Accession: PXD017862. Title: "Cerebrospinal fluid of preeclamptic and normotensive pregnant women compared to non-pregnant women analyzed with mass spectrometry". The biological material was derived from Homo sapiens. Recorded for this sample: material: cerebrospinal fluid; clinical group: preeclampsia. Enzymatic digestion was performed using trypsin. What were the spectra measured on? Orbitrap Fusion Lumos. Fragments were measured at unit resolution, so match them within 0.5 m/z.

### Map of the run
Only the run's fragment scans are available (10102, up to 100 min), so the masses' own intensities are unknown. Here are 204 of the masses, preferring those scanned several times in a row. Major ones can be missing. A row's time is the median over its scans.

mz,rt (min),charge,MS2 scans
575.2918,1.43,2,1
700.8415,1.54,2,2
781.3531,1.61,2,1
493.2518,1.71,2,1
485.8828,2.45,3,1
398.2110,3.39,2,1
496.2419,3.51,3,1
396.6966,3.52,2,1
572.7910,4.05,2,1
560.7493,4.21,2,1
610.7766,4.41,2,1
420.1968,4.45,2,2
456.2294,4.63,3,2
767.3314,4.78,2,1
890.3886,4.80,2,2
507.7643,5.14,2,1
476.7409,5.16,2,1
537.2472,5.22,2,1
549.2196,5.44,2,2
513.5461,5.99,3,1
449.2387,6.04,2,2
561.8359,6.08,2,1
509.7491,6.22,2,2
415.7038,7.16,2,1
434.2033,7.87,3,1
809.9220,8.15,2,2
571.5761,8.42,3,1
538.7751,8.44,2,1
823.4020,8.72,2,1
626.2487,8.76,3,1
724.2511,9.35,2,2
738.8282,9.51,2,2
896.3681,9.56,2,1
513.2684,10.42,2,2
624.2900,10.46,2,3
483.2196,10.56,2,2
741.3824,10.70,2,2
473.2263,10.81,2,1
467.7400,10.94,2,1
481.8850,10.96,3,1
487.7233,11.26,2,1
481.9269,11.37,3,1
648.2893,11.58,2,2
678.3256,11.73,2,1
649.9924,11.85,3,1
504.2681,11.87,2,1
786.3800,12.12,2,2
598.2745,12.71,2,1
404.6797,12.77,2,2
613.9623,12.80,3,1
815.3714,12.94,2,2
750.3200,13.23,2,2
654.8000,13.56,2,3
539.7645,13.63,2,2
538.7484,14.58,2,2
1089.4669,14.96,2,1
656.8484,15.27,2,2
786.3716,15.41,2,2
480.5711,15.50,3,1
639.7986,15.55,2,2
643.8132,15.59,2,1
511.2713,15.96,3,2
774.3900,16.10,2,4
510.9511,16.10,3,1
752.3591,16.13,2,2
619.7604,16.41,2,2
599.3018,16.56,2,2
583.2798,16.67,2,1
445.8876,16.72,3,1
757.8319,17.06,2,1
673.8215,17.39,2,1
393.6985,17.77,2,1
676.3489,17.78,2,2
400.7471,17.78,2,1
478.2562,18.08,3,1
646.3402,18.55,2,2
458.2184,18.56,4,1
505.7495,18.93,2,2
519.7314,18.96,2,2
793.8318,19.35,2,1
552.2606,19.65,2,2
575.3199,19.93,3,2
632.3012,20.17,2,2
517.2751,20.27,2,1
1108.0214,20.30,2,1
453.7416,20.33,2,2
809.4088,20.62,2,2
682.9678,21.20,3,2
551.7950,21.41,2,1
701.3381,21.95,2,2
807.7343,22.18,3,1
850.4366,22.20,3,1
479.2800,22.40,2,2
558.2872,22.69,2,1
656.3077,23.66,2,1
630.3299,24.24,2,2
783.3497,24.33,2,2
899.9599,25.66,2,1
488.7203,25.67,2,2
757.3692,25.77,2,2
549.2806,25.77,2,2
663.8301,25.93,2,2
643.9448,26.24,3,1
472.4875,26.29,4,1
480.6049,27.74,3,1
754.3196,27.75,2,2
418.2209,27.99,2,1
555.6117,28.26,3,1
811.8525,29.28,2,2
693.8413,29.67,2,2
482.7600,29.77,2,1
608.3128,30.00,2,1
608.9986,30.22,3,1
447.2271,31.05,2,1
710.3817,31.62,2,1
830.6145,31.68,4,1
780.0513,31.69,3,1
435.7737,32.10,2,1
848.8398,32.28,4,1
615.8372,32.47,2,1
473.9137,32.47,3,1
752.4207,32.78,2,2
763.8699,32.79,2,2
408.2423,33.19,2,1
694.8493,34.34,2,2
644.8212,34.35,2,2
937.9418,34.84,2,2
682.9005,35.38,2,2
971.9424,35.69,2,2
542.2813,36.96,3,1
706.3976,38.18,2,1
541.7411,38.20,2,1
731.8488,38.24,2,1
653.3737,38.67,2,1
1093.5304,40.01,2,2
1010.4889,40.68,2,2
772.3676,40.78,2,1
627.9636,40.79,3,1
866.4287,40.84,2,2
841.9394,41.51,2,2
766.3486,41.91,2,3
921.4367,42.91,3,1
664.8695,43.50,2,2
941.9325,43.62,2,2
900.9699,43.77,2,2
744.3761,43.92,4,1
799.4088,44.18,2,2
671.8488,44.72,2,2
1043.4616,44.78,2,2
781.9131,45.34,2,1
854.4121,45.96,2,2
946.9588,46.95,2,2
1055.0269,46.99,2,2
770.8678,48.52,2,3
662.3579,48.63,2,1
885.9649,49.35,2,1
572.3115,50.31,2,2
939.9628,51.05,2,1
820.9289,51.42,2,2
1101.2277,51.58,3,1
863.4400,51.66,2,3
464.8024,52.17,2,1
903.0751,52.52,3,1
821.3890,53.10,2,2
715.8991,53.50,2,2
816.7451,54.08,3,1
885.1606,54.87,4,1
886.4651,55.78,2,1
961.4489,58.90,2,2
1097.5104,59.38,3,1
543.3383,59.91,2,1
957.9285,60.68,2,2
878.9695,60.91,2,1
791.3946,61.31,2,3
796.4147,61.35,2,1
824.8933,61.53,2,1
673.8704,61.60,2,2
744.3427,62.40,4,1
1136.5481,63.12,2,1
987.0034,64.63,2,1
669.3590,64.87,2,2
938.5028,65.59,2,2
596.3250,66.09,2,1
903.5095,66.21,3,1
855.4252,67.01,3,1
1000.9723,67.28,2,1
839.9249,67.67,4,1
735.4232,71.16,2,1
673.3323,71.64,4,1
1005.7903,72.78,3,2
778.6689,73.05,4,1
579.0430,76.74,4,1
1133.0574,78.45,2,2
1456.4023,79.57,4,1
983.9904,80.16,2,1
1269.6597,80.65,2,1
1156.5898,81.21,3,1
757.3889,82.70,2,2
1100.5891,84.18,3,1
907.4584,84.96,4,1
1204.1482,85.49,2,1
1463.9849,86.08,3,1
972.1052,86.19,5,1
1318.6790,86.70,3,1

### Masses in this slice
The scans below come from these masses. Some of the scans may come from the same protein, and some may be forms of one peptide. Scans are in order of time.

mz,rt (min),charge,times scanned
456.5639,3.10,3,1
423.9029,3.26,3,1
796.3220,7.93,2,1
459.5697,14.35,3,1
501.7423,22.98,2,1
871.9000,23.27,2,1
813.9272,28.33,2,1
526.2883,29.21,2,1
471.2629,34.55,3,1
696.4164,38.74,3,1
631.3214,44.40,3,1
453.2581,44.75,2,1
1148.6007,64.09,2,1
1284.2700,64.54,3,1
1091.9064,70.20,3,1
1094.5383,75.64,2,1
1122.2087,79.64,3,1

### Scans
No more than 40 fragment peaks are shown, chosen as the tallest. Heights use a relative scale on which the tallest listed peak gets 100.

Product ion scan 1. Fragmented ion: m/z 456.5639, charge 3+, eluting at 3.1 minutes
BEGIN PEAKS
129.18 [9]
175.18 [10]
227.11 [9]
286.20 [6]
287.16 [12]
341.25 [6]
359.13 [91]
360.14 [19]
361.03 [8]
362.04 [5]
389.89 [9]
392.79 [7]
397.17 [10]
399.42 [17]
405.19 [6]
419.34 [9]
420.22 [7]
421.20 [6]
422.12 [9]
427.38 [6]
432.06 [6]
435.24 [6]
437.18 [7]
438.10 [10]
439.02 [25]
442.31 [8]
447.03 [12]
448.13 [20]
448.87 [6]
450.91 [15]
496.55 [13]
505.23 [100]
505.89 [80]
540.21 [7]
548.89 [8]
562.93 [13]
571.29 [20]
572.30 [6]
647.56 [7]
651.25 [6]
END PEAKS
Best match: SRDPQGRPDSPR
Probability: 0.99
Could also be: none
Fragment ions:
505.23: y9 2+ or b9 2+
359.13: y3 or b3
571.29: y5
399.42: b7 2+
450.91: p-H2O 3+
562.93: y10 2+
175.18: y1
227.11: b2-NH3
548.89: b10 2+
572.30: y5 isotope
286.20: y5 2+

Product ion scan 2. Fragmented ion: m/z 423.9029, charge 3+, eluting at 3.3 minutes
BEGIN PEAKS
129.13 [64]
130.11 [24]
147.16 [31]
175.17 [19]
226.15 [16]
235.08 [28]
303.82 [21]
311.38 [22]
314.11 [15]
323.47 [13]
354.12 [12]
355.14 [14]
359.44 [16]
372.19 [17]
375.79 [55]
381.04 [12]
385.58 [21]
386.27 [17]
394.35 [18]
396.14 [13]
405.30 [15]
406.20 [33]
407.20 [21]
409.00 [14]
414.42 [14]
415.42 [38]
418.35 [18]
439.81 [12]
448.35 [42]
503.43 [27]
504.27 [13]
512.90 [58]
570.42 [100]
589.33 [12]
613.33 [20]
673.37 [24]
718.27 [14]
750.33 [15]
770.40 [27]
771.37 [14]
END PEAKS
Best match: KGDKAPGGGGANLK
Probability: 0.90
Could also be: none
Fragment ions:
129.13: y1-H2O
147.16: y1
770.40: y9
673.37: y8
385.58: y9 2+
771.37: y9 isotope
439.81: b11-H2O 2+

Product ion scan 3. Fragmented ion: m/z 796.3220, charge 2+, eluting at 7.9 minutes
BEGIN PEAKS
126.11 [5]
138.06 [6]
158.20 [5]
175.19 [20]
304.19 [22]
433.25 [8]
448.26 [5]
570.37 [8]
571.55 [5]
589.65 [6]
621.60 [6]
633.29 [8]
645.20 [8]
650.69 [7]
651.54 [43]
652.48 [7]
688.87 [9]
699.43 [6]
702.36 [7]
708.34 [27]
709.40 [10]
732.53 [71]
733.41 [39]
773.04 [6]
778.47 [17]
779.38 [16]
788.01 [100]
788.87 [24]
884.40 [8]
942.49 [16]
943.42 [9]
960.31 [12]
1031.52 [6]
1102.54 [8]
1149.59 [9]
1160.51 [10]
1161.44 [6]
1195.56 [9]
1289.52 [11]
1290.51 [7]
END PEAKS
Best match: GASC(cam)NC(cam)PHPYTGDR
Probability: 0.99
Could also be: none
Fragment ions:
732.53: y12 2+
708.34: y6
175.19: y1
942.49: y8
709.40: y6 isotope
688.87: y11 2+
943.42: y8 isotope
633.29: b6-NH3
884.40: b8
1102.54: y9
158.20: y1-NH3
448.26: y4

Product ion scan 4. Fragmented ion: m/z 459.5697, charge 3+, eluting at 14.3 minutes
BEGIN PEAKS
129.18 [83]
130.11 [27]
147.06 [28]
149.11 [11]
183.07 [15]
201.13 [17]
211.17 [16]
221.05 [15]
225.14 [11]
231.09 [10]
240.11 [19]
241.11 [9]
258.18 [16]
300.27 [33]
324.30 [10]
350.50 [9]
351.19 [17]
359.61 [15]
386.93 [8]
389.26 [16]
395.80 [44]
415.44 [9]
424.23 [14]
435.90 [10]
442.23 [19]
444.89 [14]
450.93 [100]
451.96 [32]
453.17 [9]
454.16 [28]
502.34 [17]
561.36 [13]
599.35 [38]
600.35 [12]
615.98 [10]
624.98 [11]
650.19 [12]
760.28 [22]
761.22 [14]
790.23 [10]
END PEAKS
Best match: AGTSYLGKEHWK
Probability: 0.90
Could also be: none
Fragment ions:
129.18: b2 or y1-H2O
599.35: y4
300.27: y7 3+ or y4 2+
147.06: y1
650.19: b7
600.35: y4 isotope
624.98: y10 2+
615.98: b11 2+ or y10-H2O 2+

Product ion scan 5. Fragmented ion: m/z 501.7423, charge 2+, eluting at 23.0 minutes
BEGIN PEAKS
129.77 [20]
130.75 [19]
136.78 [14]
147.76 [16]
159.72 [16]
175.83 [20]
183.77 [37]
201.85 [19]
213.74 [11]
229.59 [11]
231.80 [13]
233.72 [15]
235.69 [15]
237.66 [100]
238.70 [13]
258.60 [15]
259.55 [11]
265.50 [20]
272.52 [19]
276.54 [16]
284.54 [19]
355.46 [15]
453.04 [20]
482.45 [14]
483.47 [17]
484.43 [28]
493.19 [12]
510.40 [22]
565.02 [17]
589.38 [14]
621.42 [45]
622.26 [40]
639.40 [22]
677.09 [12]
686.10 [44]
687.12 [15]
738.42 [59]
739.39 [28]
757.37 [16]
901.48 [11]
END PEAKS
Best match: TYVESFEK
Probability: 0.99
Could also be: none
Fragment ions:
738.42: y6
739.39: y6 isotope
639.40: y5
510.40: y4
901.48: y7

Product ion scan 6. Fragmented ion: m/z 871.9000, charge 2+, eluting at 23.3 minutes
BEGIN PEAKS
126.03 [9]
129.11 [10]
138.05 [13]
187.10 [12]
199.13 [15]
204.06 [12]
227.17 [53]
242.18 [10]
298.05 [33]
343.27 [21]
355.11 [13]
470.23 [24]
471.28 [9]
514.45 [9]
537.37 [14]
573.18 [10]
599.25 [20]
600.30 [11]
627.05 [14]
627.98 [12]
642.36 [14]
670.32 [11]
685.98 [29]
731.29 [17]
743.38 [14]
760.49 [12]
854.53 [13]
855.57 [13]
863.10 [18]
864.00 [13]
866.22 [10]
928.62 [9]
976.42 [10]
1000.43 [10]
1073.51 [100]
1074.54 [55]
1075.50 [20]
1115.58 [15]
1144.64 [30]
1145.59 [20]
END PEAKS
Best match: GC(cam)SEGHC(cam)LVTPEIQR
Probability: 0.90
Could also be: none
Fragment ions:
863.10: p-H2O 2+
1115.58: y9
743.38: y6
642.36: y5
627.05: y10 2+
1000.43: b9

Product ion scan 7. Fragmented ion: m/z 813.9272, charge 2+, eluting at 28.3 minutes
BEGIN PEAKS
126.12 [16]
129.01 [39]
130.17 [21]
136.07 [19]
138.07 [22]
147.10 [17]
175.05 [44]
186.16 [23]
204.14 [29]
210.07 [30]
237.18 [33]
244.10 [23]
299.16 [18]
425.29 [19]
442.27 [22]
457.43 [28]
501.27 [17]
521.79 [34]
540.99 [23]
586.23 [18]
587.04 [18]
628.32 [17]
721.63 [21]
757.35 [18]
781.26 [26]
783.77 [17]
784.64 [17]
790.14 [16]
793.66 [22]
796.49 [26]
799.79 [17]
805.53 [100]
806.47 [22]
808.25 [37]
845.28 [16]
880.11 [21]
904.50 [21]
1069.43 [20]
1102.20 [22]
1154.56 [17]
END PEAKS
Best match: VGGLEEERESVGPLR
Probability: 0.99
Could also be: none
Fragment ions:
175.05: y1
129.01: a2
521.79: y9 2+
457.43: y8 2+
186.16: a3
442.27: y4
1069.43: b10-NH3
425.29: y4-NH3
586.23: y10 2+
757.35: y7
299.16: a4
628.32: y6
1154.56: y10-NH3

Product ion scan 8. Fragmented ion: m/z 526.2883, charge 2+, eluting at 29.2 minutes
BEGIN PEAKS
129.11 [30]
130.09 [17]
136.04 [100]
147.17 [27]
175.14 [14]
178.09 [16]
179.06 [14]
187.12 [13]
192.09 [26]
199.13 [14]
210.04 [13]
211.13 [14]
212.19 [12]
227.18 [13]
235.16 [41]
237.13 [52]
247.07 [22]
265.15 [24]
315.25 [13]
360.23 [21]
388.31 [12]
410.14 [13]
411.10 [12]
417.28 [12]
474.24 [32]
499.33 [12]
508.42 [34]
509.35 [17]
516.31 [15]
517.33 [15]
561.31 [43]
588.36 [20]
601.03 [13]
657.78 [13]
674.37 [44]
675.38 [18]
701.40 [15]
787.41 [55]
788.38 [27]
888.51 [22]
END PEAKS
Best match: YTLLSPTEK
Probability: 0.99
Could also be: none
Fragment ions:
787.41: y7
237.13: a2
674.37: y6
561.31: y5
474.24: y4
129.11: y1-H2O
147.17: y1
788.38: y7 isotope
265.15: b2
888.51: y8
247.07: b2-H2O
360.23: b3-H2O

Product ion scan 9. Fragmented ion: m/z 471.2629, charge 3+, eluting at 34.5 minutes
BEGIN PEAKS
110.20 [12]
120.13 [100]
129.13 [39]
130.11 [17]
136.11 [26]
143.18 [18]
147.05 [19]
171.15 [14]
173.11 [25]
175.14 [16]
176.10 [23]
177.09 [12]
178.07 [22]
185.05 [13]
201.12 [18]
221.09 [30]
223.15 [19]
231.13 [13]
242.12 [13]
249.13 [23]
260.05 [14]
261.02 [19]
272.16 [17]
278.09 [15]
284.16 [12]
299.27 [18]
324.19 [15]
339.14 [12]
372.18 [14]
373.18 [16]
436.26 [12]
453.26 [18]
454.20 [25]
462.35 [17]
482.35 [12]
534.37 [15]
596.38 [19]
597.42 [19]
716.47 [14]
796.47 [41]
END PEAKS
Best match: KGIYSFSFHVVK
Probability: 0.99
Could also be: none
Fragment ions:
120.13: F immonium
129.13: y1-H2O
136.11: Y immonium
147.05: y1
299.27: b3
462.35: b4
534.37: b9 2+
716.47: y6
372.18: y9 3+
482.35: y4
110.20: H immonium

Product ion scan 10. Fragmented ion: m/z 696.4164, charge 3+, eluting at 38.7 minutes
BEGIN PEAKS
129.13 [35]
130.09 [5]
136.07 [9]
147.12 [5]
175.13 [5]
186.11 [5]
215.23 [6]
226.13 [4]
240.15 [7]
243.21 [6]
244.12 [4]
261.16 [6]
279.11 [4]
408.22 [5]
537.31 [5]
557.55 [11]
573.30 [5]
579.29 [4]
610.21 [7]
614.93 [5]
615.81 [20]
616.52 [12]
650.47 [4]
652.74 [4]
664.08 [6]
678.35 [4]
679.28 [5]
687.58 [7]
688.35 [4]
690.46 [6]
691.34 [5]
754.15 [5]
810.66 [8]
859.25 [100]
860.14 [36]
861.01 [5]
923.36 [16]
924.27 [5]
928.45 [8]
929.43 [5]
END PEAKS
Best match: LEKPLQVRPQAPLELTVR
Probability: 0.90
Could also be: none
Fragment ions:
859.25: y15 2+
615.81: y16 3+
923.36: y16 2+
243.21: b2
215.23: a2
754.15: y13 2+
186.11: b3 2+
175.13: y1

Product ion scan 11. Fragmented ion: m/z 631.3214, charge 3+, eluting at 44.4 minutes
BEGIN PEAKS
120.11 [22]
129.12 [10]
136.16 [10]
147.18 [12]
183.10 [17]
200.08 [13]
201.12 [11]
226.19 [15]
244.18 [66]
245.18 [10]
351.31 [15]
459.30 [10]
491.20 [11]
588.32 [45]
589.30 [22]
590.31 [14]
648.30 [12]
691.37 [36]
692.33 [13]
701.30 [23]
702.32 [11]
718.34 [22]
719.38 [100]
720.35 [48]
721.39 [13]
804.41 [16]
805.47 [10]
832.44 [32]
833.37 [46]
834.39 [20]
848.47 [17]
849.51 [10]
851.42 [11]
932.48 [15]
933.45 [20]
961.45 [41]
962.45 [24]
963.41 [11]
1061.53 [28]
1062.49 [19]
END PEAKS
Best match: EVHHTDILPSGNTTTAAK
Probability: 0.90
Could also be: none
Fragment ions:
719.38: b6
720.35: b6 isotope
588.32: y17 3+
832.44: b7 or y16 2+
701.30: b13 2+ or b6-H2O
804.41: a7
200.08: y2-H2O
147.18: y1
491.20: y5
129.12: y1-H2O

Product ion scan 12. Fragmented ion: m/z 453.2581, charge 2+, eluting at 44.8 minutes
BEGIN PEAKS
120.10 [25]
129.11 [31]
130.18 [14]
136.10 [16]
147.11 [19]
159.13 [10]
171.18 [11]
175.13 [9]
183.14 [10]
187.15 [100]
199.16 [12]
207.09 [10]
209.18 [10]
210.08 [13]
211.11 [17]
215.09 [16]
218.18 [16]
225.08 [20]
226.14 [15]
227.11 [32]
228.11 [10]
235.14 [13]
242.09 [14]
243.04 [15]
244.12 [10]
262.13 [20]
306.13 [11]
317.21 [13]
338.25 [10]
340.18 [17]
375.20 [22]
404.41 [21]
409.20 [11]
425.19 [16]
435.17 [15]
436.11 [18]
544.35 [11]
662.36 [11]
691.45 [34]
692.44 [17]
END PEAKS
Best match: DVFNLVAK
Probability: 0.99
Could also be: none
Fragment ions:
187.15: a2
691.45: y6
129.11: y1-H2O
120.10: F immonium
147.11: y1
692.44: y6 isotope
218.18: y2
215.09: b2
317.21: y3
544.35: y5

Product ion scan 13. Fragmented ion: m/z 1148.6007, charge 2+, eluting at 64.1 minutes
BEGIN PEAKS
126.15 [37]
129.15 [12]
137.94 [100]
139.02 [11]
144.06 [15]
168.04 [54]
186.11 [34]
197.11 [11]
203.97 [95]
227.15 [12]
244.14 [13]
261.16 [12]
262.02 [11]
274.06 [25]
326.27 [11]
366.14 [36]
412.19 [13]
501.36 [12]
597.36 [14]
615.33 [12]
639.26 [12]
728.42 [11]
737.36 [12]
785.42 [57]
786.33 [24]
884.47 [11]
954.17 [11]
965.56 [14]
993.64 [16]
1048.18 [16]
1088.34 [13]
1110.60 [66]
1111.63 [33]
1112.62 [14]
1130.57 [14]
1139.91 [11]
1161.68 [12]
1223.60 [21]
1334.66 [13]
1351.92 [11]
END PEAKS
Best match: TNLDGMITVQLPEVPANENIK
Probability: 0.90
Could also be: none
Fragment ions:
1110.60: y10
785.42: y7
1111.63: y10 isotope
786.33: y7 isotope
1223.60: y11
1334.66: y12-NH3
129.15: y1-H2O
501.36: b5
615.33: b6-NH3
1351.92: y12
728.42: b7-NH3
884.47: y8
1139.91: p-H2O 2+

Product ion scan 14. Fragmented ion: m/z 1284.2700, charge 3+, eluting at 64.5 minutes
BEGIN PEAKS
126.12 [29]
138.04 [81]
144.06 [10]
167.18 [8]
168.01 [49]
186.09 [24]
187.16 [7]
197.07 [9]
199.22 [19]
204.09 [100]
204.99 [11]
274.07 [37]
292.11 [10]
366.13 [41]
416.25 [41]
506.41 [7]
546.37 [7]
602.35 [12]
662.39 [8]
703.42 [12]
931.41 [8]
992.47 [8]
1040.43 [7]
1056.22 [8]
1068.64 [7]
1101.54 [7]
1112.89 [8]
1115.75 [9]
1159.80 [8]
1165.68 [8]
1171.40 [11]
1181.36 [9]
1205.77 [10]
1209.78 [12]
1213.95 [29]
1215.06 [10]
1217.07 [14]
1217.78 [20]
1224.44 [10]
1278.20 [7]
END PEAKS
Best match: IIDGGSGYLC(cam)EMEPVAHFGLGKDEASSVEVTWPDGK
Probability: 0.90
Could also be: none
Fragment ions:
204.09: y2
416.25: y4
1213.95: y23 2+
186.09: y2-H2O
199.22: a2
602.35: y5
703.42: y6
1224.44: b23 2+
1115.75: y21 2+
992.47: y27 3+
931.41: y8
1278.20: y24 2+

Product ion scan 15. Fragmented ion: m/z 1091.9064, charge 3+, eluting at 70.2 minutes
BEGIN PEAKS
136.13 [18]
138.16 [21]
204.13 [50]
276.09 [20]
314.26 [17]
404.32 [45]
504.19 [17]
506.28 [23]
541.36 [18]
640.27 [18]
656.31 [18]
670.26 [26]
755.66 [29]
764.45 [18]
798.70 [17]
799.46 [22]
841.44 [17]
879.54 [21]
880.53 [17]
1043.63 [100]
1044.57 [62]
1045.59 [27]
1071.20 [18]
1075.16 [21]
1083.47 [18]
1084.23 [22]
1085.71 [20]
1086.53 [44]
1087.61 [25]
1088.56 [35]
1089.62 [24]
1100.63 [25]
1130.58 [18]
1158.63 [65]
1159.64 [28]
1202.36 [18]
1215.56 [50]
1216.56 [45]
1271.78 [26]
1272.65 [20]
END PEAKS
Best match: SLIYTIHGSQDPGSASLFQLDPSSGVLVTVGK
Probability: 0.90
Could also be: none
Fragment ions:
1043.63: y11
1158.63: y12
1044.57: y11 isotope
1215.56: b11
204.13: y2
404.32: y4
1216.56: b11 isotope
1159.64: y12 isotope
1271.78: y13
1100.63: b10
1272.65: y13 isotope
764.45: b15 2+
136.13: Y immonium
1083.47: b10-NH3
314.26: b3
841.44: y9-H2O

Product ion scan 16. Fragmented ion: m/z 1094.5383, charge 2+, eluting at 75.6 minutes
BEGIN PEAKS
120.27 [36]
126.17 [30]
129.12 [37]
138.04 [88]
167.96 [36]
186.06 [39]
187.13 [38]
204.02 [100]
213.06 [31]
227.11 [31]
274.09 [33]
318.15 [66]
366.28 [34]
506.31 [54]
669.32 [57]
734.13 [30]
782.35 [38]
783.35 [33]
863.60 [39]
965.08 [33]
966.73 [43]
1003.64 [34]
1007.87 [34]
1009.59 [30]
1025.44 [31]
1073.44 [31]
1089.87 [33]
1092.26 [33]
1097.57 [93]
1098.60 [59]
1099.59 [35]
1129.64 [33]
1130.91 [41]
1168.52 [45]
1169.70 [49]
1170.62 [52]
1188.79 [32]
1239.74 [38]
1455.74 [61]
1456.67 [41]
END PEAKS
Best match: STFVGQISEAAPLYSMIMDK
Probability: 0.90
Could also be: none
Fragment ions:
1097.57: y9
318.15: b3-H2O
1455.74: y13
1098.60: y9 isotope
506.31: y4
1170.62: b12-H2O
1168.52: y10
1456.67: y13 isotope
1239.74: y11
129.12: y1-H2O
120.27: F immonium

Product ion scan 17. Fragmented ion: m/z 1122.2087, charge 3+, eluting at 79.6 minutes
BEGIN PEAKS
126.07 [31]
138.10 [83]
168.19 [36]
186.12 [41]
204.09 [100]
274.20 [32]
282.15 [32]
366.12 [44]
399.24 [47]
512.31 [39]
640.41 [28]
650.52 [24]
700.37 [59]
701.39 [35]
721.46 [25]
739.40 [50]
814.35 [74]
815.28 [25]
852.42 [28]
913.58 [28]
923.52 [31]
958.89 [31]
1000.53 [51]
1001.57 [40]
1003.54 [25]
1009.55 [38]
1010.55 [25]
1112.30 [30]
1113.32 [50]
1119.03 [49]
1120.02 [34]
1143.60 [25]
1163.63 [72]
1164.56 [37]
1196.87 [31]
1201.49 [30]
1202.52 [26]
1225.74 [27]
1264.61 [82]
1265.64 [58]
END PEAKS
Best match: DSPVIQVLAYDADEGQNADVTYSVNPEDLVK
Probability: 0.90
Could also be: none
Fragment ions:
1264.61: y11
814.35: y7
1163.63: y10
700.37: y6
1265.64: y11 isotope
1000.53: y9
739.40: b7
399.24: b4
512.31: b5
1164.56: y10 isotope
701.39: y6 isotope
282.15: b3-H2O
923.52: b9
1201.49: b11
640.41: b6
913.58: y8
852.42: b8
1202.52: b11 isotope
721.46: b7-H2O
815.28: y7 isotope

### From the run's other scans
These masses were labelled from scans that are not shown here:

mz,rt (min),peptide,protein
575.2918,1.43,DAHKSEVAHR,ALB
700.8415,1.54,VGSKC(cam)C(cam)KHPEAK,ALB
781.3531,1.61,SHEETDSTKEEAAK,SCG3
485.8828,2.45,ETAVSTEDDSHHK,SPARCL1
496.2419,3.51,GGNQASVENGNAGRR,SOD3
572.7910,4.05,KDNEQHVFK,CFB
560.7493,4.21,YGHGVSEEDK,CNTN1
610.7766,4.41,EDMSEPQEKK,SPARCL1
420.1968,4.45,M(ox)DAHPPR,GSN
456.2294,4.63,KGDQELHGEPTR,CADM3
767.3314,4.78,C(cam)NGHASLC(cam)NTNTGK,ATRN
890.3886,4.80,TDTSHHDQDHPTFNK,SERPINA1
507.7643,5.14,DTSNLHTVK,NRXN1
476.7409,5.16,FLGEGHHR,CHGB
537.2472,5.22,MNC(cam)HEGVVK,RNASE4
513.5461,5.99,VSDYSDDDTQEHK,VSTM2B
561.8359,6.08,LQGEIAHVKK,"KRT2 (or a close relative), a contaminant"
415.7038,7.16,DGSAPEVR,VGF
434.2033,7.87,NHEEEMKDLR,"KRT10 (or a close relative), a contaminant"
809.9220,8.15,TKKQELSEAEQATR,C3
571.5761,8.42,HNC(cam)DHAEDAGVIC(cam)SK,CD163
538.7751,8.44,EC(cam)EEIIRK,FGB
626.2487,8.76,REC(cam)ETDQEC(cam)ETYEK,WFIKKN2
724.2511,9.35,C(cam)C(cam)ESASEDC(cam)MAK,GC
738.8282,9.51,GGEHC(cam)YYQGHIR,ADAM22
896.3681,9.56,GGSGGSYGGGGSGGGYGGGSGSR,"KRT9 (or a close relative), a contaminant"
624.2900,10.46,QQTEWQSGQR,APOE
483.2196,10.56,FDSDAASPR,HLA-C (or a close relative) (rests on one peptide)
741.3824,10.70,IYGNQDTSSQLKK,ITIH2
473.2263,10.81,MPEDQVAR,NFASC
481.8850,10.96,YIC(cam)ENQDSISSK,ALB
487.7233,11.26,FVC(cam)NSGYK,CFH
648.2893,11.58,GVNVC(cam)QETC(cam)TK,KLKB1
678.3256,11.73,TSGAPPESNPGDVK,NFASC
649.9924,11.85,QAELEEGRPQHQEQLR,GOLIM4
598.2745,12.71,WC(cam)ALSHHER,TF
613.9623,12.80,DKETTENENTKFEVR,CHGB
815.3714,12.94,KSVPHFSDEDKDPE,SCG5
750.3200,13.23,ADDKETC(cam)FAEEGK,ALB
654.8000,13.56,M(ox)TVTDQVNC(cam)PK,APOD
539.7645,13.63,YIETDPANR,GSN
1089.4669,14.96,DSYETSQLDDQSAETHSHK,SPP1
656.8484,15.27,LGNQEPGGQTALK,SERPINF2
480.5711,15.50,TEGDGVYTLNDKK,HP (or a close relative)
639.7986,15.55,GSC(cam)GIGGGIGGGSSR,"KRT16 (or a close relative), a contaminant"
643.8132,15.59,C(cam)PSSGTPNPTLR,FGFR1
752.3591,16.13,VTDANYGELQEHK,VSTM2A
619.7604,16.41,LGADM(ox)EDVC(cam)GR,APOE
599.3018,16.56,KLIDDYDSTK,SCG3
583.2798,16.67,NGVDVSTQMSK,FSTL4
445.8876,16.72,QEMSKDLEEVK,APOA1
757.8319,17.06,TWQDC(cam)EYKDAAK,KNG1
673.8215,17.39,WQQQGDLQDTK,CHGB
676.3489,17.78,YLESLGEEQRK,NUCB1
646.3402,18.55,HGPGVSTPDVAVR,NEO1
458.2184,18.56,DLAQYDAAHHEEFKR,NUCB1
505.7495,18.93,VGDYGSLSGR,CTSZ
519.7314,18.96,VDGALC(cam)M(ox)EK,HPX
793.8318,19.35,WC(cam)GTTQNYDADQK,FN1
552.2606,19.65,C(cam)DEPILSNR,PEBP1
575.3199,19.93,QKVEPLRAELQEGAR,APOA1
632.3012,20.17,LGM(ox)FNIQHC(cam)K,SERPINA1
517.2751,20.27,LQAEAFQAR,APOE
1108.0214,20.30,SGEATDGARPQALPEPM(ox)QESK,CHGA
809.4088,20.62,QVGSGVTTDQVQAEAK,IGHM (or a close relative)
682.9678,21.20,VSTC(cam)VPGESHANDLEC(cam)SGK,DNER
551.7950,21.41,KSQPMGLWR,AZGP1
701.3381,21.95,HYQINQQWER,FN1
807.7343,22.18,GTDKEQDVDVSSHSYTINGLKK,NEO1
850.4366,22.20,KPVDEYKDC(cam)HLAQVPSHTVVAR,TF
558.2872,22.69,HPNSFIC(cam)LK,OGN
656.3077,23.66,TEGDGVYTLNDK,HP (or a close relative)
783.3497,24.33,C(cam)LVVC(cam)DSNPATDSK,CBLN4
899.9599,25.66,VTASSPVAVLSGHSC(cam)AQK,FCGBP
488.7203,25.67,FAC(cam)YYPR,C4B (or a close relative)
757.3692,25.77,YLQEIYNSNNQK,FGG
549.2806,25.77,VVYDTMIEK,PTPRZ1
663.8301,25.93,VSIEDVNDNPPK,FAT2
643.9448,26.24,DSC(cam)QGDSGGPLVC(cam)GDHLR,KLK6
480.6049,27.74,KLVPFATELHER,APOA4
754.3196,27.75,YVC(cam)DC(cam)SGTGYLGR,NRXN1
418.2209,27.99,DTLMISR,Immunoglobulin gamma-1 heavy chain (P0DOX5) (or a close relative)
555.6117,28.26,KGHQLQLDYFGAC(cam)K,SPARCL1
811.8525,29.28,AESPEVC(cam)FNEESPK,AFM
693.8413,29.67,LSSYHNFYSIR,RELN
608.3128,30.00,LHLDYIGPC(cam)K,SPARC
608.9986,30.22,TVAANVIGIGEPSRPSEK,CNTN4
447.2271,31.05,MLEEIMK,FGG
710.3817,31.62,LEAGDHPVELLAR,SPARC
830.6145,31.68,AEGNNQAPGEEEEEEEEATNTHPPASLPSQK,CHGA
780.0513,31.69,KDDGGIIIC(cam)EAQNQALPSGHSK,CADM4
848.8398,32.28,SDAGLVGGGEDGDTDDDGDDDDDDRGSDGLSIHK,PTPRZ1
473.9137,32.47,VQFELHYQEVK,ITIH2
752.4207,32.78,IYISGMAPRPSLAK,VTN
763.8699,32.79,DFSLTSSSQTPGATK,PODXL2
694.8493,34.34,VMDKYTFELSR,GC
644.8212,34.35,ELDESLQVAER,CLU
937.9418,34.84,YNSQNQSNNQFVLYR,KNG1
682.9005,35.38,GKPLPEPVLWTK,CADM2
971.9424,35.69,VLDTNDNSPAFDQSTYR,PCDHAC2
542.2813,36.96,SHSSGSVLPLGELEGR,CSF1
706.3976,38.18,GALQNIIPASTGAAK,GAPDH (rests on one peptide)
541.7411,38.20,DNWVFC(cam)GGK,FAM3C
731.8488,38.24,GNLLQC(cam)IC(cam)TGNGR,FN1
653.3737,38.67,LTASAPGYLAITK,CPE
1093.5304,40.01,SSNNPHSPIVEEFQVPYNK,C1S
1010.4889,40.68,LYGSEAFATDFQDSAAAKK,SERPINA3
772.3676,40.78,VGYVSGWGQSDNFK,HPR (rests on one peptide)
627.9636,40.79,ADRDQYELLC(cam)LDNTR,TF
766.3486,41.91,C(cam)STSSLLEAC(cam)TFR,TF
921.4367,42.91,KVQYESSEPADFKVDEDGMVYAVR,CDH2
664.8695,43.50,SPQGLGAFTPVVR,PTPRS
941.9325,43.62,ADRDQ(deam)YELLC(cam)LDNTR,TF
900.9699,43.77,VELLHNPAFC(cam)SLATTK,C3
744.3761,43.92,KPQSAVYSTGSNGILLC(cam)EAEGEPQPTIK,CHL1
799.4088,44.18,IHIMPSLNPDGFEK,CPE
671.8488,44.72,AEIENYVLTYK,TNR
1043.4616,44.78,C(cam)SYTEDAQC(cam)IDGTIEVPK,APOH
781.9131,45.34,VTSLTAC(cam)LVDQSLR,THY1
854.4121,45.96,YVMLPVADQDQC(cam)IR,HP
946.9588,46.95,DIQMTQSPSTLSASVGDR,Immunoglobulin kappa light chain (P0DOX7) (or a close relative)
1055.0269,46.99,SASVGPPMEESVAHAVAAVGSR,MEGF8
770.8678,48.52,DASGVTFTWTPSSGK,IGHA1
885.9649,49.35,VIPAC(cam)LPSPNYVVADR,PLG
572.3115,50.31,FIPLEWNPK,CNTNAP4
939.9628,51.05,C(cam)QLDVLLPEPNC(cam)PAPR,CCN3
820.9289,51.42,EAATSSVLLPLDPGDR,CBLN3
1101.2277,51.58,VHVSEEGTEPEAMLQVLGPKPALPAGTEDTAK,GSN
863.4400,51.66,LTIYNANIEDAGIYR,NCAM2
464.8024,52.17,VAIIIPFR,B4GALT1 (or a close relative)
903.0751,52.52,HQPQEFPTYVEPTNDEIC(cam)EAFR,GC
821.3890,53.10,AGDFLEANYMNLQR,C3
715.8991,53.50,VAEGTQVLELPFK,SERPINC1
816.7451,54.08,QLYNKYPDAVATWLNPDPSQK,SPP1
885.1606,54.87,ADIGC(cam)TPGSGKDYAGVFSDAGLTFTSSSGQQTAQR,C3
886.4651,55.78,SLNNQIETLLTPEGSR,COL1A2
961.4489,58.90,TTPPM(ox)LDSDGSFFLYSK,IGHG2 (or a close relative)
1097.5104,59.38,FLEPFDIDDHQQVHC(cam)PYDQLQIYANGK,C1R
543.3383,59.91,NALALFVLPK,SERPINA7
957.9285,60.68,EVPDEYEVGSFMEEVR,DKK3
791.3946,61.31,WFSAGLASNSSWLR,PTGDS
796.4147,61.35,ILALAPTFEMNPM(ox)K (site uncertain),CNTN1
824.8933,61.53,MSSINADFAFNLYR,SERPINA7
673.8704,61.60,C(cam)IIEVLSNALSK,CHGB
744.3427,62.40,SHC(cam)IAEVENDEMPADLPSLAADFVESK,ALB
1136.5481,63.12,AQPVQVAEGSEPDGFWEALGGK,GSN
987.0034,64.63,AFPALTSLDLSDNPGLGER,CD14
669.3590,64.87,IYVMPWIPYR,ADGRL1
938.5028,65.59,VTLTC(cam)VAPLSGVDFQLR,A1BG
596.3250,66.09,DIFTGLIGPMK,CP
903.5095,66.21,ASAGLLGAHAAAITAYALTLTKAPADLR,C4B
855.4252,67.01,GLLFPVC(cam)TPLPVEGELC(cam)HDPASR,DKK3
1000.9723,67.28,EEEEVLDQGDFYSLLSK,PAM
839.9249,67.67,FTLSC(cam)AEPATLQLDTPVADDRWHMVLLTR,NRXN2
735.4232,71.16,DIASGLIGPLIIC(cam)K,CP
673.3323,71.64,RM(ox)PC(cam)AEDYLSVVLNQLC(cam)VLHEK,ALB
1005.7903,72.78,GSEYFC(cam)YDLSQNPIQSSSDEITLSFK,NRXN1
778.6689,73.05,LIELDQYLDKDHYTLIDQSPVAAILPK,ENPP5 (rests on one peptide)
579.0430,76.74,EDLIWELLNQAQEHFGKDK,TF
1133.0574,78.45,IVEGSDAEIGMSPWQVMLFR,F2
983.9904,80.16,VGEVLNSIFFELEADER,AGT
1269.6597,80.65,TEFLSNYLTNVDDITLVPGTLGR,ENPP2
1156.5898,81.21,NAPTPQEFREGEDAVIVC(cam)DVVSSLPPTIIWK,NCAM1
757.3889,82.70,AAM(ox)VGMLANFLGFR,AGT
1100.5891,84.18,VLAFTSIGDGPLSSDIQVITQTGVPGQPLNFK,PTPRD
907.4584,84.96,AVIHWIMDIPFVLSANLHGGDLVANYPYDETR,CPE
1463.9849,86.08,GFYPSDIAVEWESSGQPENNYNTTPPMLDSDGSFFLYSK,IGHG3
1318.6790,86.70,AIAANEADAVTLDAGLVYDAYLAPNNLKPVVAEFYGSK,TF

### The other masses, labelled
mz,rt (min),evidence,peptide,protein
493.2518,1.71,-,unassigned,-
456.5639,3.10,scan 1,SRDPQGRPDSPR,GPR158
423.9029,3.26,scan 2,KGDKAPGGGGANLK,NPPC
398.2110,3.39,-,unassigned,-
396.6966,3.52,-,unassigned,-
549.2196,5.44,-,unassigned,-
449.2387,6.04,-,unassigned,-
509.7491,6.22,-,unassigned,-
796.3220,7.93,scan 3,GASC(cam)NC(cam)PHPYTGDR,FAT2
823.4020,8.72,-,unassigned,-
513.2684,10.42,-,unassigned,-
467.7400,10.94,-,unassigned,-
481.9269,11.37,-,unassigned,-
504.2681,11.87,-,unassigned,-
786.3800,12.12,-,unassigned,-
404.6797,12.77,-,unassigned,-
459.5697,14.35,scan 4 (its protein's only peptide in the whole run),AGTSYLGKEHWK,PLEKHM2 (rests on one peptide)
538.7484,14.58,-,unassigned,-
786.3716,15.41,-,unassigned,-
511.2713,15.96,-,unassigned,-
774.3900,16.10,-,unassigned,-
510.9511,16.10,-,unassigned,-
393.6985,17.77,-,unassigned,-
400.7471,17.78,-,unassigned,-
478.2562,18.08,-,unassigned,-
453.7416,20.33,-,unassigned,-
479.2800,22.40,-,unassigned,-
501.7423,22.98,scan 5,TYVESFEK,FAT2
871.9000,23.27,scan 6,GC(cam)SEGHC(cam)LVTPEIQR,FAT2
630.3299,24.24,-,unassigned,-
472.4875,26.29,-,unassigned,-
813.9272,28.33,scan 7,VGGLEEERESVGPLR,APLP2
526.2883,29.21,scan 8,YTLLSPTEK,FAT2
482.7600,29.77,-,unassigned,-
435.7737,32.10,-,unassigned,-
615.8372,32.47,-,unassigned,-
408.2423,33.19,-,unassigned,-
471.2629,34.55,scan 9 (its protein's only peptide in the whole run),KGIYSFSFHVVK,CBLN2 (rests on one peptide)
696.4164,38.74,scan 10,LEKPLQVRPQAPLELTVR,FAT2
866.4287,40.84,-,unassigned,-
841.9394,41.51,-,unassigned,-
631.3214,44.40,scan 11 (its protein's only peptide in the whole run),EVHHTDILPSGNTTTAAK,SYDE2 (rests on one peptide)
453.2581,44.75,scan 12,DVFNLVAK,FAT2
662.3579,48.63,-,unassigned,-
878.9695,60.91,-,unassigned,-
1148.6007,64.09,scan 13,TNLDGMITVQLPEVPANENIK,PTPRD
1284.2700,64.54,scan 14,IIDGGSGYLC(cam)EMEPVAHFGLGKDEASSVEVTWPDGK,CRTAC1
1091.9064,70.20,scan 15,SLIYTIHGSQDPGSASLFQLDPSSGVLVTVGK,FAT2
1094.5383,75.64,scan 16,STFVGQISEAAPLYSMIMDK,FAT2
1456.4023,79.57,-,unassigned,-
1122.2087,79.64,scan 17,DSPVIQVLAYDADEGQNADVTYSVNPEDLVK,FAT2
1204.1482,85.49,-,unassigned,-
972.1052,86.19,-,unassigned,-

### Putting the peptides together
- Scans 3, 5, 6, 8, 10, 12, 15, 16 and 17: 9 peptides of Protocadherin Fat 2 (FAT2, Q9NYQ8). These scans cover residues 50-57, 857-865, 1480-1511, 1761-1780, 2601-2631, 3079-3086, 3171-3188, 4007-4020 and 4027-4041 of its 4349 residues.